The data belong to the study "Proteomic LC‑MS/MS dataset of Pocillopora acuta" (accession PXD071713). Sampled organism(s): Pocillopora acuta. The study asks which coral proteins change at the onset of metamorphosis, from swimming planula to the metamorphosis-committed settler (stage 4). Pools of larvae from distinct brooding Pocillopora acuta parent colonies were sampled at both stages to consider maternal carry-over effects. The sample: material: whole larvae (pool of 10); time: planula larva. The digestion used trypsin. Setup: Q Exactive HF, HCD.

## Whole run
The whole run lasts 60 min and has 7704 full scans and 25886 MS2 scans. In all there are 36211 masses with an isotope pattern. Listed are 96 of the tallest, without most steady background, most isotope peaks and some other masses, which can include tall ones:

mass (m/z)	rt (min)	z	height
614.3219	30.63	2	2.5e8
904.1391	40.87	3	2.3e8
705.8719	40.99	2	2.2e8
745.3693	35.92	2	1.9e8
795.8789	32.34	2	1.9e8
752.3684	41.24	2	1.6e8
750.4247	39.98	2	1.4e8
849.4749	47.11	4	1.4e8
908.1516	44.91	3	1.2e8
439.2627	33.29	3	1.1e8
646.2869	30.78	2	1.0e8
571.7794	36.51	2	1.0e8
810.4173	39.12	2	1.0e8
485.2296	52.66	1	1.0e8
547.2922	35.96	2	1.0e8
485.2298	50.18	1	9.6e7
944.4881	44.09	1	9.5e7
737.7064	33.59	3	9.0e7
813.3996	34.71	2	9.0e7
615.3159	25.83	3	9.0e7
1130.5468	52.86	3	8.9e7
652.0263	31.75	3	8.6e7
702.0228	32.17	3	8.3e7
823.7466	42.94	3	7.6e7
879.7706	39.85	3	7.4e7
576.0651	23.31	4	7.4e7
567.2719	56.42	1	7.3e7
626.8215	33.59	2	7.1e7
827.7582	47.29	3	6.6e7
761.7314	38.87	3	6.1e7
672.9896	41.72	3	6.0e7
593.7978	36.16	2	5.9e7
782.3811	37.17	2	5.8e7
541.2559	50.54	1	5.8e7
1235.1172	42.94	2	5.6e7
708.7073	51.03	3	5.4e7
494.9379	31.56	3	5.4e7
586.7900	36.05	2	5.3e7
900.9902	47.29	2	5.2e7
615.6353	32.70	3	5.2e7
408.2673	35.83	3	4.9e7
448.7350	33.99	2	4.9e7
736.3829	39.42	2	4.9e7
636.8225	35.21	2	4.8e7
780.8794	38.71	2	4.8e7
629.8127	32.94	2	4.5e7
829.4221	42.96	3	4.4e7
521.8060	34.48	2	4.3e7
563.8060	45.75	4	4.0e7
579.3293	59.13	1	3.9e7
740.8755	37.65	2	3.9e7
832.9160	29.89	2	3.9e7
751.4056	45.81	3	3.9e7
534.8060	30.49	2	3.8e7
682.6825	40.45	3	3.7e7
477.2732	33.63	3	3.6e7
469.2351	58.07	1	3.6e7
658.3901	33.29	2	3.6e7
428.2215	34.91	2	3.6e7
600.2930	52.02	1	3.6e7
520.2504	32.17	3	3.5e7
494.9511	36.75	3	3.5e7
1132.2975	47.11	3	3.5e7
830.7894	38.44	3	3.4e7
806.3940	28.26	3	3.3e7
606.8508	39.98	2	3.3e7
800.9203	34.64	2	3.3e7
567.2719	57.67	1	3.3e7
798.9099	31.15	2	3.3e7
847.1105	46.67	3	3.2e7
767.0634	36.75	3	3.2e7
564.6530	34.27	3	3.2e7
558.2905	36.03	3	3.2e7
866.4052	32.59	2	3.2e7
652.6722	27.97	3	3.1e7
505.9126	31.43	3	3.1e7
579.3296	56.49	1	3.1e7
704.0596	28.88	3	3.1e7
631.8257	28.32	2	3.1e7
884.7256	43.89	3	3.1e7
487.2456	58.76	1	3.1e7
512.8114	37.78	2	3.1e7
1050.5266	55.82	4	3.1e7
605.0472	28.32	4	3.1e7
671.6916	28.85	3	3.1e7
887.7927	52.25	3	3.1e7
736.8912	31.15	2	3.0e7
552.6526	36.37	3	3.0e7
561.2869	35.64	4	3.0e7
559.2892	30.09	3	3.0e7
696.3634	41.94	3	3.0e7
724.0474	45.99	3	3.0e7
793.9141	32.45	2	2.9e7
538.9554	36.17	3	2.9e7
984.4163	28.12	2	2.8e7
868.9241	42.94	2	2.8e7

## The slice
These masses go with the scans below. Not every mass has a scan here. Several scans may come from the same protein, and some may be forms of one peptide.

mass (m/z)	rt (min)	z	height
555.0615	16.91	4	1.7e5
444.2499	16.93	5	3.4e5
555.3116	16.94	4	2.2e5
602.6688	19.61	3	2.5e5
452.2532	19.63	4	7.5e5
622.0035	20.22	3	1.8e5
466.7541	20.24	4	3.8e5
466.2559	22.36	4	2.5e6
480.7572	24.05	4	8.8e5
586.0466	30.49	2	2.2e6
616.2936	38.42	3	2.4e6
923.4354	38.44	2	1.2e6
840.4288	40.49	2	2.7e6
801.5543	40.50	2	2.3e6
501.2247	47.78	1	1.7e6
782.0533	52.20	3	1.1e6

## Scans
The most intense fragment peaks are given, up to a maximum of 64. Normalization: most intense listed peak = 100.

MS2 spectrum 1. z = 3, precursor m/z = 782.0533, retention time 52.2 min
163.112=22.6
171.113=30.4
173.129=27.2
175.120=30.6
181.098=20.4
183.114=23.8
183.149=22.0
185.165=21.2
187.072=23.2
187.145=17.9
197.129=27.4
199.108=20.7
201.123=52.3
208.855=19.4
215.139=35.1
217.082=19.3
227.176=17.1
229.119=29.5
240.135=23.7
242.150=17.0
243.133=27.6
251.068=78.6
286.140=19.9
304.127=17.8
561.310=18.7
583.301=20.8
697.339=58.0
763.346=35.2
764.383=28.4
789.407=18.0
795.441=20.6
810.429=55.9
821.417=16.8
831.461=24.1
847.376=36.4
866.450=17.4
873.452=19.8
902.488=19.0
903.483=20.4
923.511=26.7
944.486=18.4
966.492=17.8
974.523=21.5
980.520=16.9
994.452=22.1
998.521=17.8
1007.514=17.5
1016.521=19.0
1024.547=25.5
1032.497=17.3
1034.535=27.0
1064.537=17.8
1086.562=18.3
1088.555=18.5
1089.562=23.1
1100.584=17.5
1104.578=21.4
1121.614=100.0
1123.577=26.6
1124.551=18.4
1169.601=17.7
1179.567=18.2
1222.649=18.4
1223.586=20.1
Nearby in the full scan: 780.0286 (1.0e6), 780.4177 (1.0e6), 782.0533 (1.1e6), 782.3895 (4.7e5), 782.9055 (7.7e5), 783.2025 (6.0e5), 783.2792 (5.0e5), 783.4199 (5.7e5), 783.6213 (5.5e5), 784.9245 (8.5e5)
Rank 1: DAVYHFNFQTPTLLNFFNR
Probability correct: 99%
Assignments: 1121.61 (y9), 697.34 (y5), 810.43 (y6), 847.38 (b7), 175.12 (y1), 923.51 (y7), 187.07 (b2), 994.45 (b8), 1104.58 (y9-NH3), 583.30 (y4), 286.14 (b3), 561.31 (y9++)

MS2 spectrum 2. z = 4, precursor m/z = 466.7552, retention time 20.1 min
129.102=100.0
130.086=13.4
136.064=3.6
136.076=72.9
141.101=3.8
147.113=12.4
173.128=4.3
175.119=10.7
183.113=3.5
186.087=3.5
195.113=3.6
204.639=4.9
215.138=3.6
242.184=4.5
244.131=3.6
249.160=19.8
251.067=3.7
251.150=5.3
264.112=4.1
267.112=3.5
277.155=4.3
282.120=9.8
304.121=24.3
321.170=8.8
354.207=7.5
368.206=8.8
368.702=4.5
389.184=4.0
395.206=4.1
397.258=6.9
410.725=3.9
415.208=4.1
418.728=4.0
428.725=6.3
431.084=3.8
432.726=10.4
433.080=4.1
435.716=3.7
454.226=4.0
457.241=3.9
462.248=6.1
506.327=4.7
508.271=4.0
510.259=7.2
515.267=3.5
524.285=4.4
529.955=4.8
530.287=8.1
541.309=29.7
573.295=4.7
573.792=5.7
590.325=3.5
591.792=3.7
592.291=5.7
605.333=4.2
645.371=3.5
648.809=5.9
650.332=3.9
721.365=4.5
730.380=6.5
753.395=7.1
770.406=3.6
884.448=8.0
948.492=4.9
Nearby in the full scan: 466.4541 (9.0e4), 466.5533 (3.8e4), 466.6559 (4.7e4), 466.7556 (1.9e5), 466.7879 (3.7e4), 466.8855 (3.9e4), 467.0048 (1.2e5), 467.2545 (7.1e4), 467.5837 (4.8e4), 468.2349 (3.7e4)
Rank 1: YIKANYKVDEVGSHLK
Probability correct: 99%
Assignments: 129.10 (y1-H2O), 136.08 (imm. Y), 541.31 (y5), 249.16 (a2), 130.09 (y1-NH3), 147.11 (y1), 282.12 (internal GSH), 530.29 (y14+++ iso1), 884.45 (y8), 753.40 (b6), 397.26 (y3), 730.38 (y13++), 462.25 (parent-H2O++++), 529.96 (y14+++), 242.18 (y2-H2O), 524.29 (y5-NH3), 277.16 (b2), 395.21 (internal GSHL), 244.13 (internal VGS), 590.33 (b5)

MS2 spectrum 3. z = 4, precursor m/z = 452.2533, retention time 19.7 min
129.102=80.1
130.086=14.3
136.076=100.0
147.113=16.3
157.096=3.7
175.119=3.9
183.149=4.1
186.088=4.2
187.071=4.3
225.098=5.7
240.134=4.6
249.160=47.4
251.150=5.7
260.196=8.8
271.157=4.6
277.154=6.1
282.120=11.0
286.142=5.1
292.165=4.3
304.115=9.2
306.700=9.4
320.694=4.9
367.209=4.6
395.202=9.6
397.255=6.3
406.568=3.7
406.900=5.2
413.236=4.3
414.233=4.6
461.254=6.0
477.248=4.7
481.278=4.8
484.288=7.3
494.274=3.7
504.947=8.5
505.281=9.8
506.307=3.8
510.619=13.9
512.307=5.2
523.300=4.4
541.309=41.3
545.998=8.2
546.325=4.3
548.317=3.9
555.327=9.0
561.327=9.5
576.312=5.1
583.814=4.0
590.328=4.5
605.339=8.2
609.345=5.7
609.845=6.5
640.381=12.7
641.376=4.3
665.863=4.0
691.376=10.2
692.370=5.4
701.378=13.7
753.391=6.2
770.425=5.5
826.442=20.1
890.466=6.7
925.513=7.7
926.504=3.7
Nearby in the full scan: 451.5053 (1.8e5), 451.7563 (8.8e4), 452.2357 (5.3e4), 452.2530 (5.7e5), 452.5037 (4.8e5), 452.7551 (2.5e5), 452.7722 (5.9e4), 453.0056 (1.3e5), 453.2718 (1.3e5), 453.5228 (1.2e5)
Rank 1: YIKANYKVGEVGSHLK
Probability correct: 99%
Assignments: 136.08 (imm. Y), 129.10 (y1-H2O), 249.16 (a2), 541.31 (y5), 826.44 (y8), 147.11 (y1), 130.09 (y1-NH3), 510.62 (y14+++), 701.38 (y13++), 640.38 (y6), 282.12 (internal GSH), 505.28 (internal NYKV), 395.20 (internal GSHL), 260.20 (y2), 925.51 (y9), 484.29 (y4), 397.26 (y3), 753.39 (b6), 277.15 (b2), 251.15 (internal HL), 225.10 (internal SH), 692.37 (y13-H2O++), 286.14 (internal VGE), 320.69 (y6++), 477.25 (internal KANY), 414.23 (internal KVGE), 271.16 (y5++), 590.33 (b5), 523.30 (y5-H2O), 292.17 (internal YK), 187.07 (internal GE), 186.09 (internal AN), 665.86 (y12++), 583.81 (b10++), 548.32 (y15+++), 157.10 (internal VG)

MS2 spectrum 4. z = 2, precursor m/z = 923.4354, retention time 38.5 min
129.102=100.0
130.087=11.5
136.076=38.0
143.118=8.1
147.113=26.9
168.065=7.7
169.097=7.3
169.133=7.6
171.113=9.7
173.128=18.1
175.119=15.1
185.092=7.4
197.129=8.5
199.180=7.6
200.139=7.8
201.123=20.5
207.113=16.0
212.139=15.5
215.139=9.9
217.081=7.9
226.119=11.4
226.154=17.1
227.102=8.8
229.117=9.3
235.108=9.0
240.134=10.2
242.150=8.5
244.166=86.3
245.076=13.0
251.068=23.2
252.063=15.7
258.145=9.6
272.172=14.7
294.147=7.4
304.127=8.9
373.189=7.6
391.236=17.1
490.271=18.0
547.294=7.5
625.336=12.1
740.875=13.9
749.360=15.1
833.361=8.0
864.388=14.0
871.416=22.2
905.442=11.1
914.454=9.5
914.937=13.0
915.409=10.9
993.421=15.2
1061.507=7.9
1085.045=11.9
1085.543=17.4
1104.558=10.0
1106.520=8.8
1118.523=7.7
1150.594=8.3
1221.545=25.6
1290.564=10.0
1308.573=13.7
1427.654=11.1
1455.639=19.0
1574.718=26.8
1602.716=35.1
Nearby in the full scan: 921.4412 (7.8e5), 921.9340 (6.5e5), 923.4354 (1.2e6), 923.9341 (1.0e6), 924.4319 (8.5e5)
Rank 1: NRYLSDDELDSFFPK
Probability correct: 99%
Assignments: 129.10 (y1-H2O), 244.17 (y2), 136.08 (imm. Y), 1602.72 (b13), 147.11 (y1), 1574.72 (a13), 1221.55 (b10), 1455.64 (b12), 226.15 (y2-H2O), 391.24 (y3), 993.42 (b8), 749.36 (b6), 864.39 (b7), 1308.57 (b11), 914.94 (parent-NH3++), 625.34 (y5), 130.09 (y1-NH3), 1427.65 (a12), 1290.56 (b11-H2O), 1106.52 (b9), 547.29 (b4)

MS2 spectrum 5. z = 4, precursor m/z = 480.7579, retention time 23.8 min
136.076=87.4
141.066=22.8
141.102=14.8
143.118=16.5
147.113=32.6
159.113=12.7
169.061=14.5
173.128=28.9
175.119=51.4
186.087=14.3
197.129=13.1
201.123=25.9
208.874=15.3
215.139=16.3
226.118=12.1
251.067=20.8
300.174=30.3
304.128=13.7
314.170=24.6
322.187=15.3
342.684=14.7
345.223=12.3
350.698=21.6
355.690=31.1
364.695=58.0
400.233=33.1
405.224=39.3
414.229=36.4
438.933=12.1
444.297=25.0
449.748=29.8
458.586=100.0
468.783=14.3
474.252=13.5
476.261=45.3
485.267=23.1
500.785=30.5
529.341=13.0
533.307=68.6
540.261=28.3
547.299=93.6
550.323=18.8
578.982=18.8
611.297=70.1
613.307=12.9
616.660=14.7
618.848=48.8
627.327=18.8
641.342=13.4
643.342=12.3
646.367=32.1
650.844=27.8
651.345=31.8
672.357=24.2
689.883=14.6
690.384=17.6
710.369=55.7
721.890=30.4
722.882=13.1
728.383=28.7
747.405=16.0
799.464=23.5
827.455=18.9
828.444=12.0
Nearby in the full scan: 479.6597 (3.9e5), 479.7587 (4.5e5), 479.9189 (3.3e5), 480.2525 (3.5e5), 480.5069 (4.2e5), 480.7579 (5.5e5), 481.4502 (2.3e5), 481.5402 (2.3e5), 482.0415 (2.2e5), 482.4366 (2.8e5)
Rank 1: ANYKVDEVGSHLKM[Oxidation]ALK via the M+1 peak
Probability correct: 70%
Competing matches: another sequence or form [30%]
Assignments: 136.08 (imm. Y), 147.11 (y1), 500.79 (y9++), 721.89 (y13++), 672.36 (y12++), 550.32 (y10++), 616.66 (y16+++), 169.06 (b2-NH3), 186.09 (b2), 468.78 (y9-CH4SO++)

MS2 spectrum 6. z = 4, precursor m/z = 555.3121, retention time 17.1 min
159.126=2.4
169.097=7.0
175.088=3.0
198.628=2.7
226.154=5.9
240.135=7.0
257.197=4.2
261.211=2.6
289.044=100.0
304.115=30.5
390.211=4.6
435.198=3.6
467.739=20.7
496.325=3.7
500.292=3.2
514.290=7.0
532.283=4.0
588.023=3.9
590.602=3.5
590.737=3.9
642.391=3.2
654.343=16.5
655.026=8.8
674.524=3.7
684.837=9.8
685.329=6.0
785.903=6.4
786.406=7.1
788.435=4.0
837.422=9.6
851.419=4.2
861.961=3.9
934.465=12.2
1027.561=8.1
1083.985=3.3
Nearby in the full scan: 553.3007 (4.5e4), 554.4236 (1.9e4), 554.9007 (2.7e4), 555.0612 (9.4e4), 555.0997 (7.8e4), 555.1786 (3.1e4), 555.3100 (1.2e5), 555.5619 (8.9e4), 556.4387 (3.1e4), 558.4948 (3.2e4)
Rank 1: KKPAAPKKPAEHPPYADMIK via the M+1 peak
Probability correct: 90%
Assignments: 467.74 (y8++), 654.34 (y18+++), 934.47 (y8), 684.84 (y12++), 837.42 (y7), 1027.56 (b19-NH3++), 240.14 (internal PAA), 257.20 (b2), 496.33 (b5), 435.20 (internal PAEH), 642.39 (b12++)

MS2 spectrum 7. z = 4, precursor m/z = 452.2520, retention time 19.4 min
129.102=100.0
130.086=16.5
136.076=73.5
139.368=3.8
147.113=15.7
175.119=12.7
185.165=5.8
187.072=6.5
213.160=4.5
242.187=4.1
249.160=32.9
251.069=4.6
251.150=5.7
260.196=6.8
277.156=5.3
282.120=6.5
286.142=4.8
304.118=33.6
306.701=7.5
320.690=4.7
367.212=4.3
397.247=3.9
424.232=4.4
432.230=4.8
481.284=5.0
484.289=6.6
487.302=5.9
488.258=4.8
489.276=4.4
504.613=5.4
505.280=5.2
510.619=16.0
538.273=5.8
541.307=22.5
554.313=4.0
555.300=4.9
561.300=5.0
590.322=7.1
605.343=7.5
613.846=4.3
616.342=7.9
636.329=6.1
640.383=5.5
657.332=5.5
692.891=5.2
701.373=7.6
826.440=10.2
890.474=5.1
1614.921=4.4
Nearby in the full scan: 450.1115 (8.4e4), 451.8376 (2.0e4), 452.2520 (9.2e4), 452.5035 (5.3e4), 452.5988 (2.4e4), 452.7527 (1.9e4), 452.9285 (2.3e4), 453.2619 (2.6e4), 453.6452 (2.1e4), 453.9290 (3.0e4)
The same precursor as scan 3 and at about the same time. Recurring here: scan 3's y2, y4, y5, y6, y6++, y8, y13++ and y14+++.
Rank 1: YIKANYKVGEVGSHLK
Probability correct: 99%
Assignments: 129.10 (y1-H2O), 136.08 (imm. Y), 249.16 (a2), 541.31 (y5), 130.09 (y1-NH3), 510.62 (y14+++), 147.11 (y1), 826.44 (y8), 701.37 (y13++), 590.32 (b5), 260.20 (y2), 484.29 (y4), 187.07 (internal GE), 282.12 (internal GSH), 251.15 (internal HL), 640.38 (y6), 277.16 (b2), 320.69 (y6++), 242.19 (y2-H2O)

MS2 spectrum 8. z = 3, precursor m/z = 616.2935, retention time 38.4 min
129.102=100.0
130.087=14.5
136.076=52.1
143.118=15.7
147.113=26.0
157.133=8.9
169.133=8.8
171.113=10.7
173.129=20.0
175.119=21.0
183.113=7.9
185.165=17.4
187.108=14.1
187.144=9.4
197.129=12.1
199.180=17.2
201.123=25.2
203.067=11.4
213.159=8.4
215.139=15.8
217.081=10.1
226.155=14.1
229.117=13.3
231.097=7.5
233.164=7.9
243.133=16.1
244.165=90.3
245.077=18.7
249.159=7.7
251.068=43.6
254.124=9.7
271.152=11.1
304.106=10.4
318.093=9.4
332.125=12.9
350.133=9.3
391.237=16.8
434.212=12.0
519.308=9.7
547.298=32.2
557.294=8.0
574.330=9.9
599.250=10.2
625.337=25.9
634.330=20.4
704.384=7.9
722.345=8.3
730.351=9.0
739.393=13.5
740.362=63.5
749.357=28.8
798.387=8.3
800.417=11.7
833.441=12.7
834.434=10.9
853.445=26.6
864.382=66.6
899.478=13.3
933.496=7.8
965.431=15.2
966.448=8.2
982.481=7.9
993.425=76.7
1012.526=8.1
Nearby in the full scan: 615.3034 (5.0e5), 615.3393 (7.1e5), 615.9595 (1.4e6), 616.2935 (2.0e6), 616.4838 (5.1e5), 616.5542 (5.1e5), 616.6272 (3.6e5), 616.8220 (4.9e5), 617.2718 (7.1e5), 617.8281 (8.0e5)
Rank 1: NRYLSDDELDSFFPK via the M+1 peak
Probability correct: 99%
Assignments: 129.10 (y1-H2O), 244.17 (y2), 993.43 (b8), 864.38 (b7), 740.36 (y6), 136.08 (imm. Y), 547.30 (b4), 749.36 (b6), 853.45 (y7), 147.11 (y1), 625.34 (y5), 201.12 (internal LS), 634.33 (b5), 173.13 (internal LS-CO), 245.08 (internal DE), 391.24 (y3), 243.13 (internal EL), 215.14 (internal EL-CO), 965.43 (a8), 130.09 (y1-NH3), 226.16 (y2-H2O), 229.12 (internal LD), 332.13 (internal DSF-H2O), 434.21 (b3), 203.07 (internal SD), 271.15 (b2), 217.08 (internal DE-CO), 254.12 (b2-NH3), 318.09 (internal SDD), 350.13 (internal DSF), 722.35 (y6-H2O), 183.11 (internal LS-H2O), 982.48 (y8)

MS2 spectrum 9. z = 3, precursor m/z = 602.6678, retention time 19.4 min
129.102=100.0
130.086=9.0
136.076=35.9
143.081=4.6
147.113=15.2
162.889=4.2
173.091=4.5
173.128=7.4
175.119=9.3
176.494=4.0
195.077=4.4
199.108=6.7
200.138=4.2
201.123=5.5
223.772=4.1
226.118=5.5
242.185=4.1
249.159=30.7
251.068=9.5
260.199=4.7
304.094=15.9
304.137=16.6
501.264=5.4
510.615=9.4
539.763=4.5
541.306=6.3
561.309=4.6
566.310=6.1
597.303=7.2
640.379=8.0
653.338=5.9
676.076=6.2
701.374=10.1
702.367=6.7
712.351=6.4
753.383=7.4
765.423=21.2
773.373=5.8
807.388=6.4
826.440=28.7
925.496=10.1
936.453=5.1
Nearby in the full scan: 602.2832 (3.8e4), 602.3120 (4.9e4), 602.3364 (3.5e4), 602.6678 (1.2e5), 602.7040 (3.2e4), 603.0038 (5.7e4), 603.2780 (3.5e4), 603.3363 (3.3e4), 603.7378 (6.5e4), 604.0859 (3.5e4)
The same neutral mass as scan 3, at another charge and at about the same time. The peaks in common include scan 3's y1, y2, y5, y6, y8, y9, y13++ and y14+++.
Rank 1: YIKANYKVGEVGSHLK
Probability correct: 99%
Assignments: 129.10 (y1-H2O), 136.08 (imm. Y), 249.16 (a2), 826.44 (y8), 765.42 (y14++), 147.11 (y1), 701.37 (y13++), 925.50 (y9), 510.62 (y14+++), 130.09 (y1-NH3), 640.38 (y6), 753.38 (b6), 541.31 (y5), 653.34 (b12-NH3++), 260.20 (y2), 200.14 (internal KA), 242.19 (y2-H2O)

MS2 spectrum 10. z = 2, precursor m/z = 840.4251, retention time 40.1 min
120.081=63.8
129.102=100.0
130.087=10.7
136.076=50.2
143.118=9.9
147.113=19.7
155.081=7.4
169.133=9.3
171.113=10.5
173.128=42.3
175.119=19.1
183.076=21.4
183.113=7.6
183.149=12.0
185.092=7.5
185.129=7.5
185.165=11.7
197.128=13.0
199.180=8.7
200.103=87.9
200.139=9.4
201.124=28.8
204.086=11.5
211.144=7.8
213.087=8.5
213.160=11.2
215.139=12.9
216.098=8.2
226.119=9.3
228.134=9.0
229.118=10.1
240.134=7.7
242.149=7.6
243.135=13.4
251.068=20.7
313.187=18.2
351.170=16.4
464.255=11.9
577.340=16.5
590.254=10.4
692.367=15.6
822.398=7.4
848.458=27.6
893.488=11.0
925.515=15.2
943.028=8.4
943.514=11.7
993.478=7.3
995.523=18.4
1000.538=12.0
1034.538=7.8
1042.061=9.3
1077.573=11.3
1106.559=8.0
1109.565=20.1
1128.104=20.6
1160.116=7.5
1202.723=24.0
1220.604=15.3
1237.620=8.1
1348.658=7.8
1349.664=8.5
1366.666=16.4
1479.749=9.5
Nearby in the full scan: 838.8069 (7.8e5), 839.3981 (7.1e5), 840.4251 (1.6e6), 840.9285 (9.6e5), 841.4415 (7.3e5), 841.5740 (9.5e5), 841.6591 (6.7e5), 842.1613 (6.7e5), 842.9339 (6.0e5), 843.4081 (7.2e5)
Rank 1: AQIEQNFGVDLLCTK via the M+1 peak
Probability correct: 90%
Assignments: 129.10 (y1-H2O), 200.10 (b2), 120.08 (imm. F), 848.46 (y8), 183.08 (b2-NH3), 1109.57 (y10), 147.11 (y1), 995.52 (y9), 313.19 (b3), 577.34 (y5), 351.17 (y3), 1366.67 (y12), 692.37 (y6), 1220.60 (y11-NH3), 464.26 (y4), 130.09 (y1-NH3), 1479.75 (y13), 1349.66 (y12-H2O iso1), 1237.62 (y11), 1348.66 (y12-H2O)

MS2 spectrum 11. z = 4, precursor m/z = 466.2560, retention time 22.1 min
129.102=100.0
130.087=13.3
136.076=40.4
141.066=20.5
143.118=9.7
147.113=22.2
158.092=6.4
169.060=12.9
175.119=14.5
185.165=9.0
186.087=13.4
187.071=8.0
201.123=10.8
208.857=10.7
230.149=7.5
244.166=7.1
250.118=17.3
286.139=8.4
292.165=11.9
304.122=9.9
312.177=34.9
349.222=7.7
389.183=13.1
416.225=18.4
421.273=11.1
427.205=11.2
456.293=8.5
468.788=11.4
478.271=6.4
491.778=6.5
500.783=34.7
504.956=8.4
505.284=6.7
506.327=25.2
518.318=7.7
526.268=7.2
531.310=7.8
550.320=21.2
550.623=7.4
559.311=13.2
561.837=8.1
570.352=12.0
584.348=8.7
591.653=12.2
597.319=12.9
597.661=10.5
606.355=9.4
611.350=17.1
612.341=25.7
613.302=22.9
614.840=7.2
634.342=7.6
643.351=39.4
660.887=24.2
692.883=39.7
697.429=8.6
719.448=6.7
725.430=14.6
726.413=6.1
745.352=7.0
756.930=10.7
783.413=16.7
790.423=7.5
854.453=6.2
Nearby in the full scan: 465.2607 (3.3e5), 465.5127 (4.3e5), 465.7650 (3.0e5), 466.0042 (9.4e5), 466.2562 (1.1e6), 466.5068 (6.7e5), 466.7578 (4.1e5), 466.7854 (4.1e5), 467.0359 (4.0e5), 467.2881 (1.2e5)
Rank 1: ANYKVGEVGSHLKM[Oxidation]ALK via the M+1 peak
Probability correct: 99%
Assignments: 129.10 (y1-H2O), 136.08 (imm. Y), 692.88 (y13++), 643.35 (y12++), 500.78 (y9++), 660.89 (y13-CH4SO++), 147.11 (y1), 550.32 (y10++), 611.35 (y12-CH4SO++), 186.09 (b2), 130.09 (y1-NH3), 559.31 (y15+++), 169.06 (b2-NH3), 756.93 (y14++), 286.14 (internal VGE), 504.96 (y14+++), 518.32 (y10-CH4SO++), 634.34 (y12-H2O++), 614.84 (y11++), 745.35 (b7-NH3), 719.45 (y6), 491.78 (y9-H2O++), 158.09 (a2), 478.27 (y4)

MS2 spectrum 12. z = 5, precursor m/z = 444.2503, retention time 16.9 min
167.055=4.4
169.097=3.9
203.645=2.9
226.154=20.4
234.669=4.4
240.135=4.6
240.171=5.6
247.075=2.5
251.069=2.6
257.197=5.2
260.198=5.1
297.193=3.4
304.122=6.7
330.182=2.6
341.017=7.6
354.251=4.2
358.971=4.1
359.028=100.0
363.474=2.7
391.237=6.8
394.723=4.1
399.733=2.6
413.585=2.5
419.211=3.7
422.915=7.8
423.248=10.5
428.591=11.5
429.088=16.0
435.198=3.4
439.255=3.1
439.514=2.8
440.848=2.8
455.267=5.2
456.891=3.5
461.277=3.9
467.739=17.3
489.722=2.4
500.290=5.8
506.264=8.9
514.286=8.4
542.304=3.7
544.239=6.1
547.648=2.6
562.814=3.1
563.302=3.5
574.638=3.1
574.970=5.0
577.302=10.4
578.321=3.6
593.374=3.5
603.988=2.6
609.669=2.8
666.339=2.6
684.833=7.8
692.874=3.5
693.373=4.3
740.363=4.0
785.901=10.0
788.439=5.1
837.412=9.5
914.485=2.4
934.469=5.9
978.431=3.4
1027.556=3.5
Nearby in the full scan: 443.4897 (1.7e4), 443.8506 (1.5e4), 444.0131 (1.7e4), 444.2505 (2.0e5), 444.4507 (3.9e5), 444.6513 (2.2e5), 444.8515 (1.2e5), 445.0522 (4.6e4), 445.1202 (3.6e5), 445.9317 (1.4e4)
Rank 1: KKPAAPKKPAEHPPYADMIK
Probability correct: 99%
Assignments: 467.74 (y8++), 428.59 (b12+++), 577.30 (y5), 837.41 (y7), 506.26 (y4), 684.83 (y12++), 391.24 (y3), 544.24 (internal PPYAD), 934.47 (y8), 240.17 (b2-NH3), 257.20 (b2), 260.20 (y2), 574.97 (y15+++ iso1), 240.14 (internal PAA), 354.25 (b3), 740.36 (y6), 419.21 (y7++), 593.37 (b6), 456.89 (y12+++), 1027.56 (b19-NH3++), 435.20 (internal PAEH), 297.19 (b6++), 574.64 (y15+++), 440.85 (parent-NH3^5), 609.67 (b17+++), 547.65 (b15+++)

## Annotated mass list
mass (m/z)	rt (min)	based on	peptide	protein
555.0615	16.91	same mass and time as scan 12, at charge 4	KKPAAPKKPAEHPPYADMIK	a variant or close relative of H15 domain-containing protein (A0AAU9WG57)
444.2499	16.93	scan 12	KKPAAPKKPAEHPPYADMIK	a variant or close relative of H15 domain-containing protein (A0AAU9WG57)
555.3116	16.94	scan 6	KKPAAPKKPAEHPPYADMIK via the M+1 peak	a variant or close relative of H15 domain-containing protein (A0AAU9WG57)
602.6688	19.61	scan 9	YIKANYKVGEVGSHLK	a variant or close relative of H15 domain-containing protein (A0AAU9WG57)
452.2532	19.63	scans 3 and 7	YIKANYKVGEVGSHLK	a variant or close relative of H15 domain-containing protein (A0AAU9WG57)
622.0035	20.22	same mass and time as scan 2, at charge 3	YIKANYKVDEVGSHLK	a variant or close relative of H15 domain-containing protein (A0AAU9WG57)
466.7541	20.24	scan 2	YIKANYKVDEVGSHLK	a variant or close relative of H15 domain-containing protein (A0AAU9WG57)
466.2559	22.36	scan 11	ANYKVGEVGSHLKM[Oxidation]ALK via the M+1 peak	a variant or close relative of H15 domain-containing protein (A0AAU9WG57)
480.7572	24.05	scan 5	ANYKVDEVGSHLKM[Oxidation]ALK via the M+1 peak (uncertain)	a variant or close relative of H15 domain-containing protein (A0AAU9WG57), if the peptide is right
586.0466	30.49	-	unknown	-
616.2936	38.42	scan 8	NRYLSDDELDSFFPK via the M+1 peak	Uncharacterized protein (A0A3M6UE32)
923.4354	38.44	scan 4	NRYLSDDELDSFFPK	Uncharacterized protein (A0A3M6UE32)
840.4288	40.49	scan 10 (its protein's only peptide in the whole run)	AQIEQNFGVDLLCTK via the M+1 peak	Uncharacterized protein (A0A3M6U7I4) (rests on one peptide)
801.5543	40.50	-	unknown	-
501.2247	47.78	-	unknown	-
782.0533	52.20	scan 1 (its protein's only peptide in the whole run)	DAVYHFNFQTPTLLNFFNR	Amine oxidase (A0A3M6V3K4) (rests on one peptide)

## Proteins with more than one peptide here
- Scans 2, 3, 6, 7, 9, 11 and 12: 4 peptides of H15 domain-containing protein (PMEA_00006914, A0AAU9WG57, Pocillopora meandrina) or of its close relatives. Scan 5 may belong here too.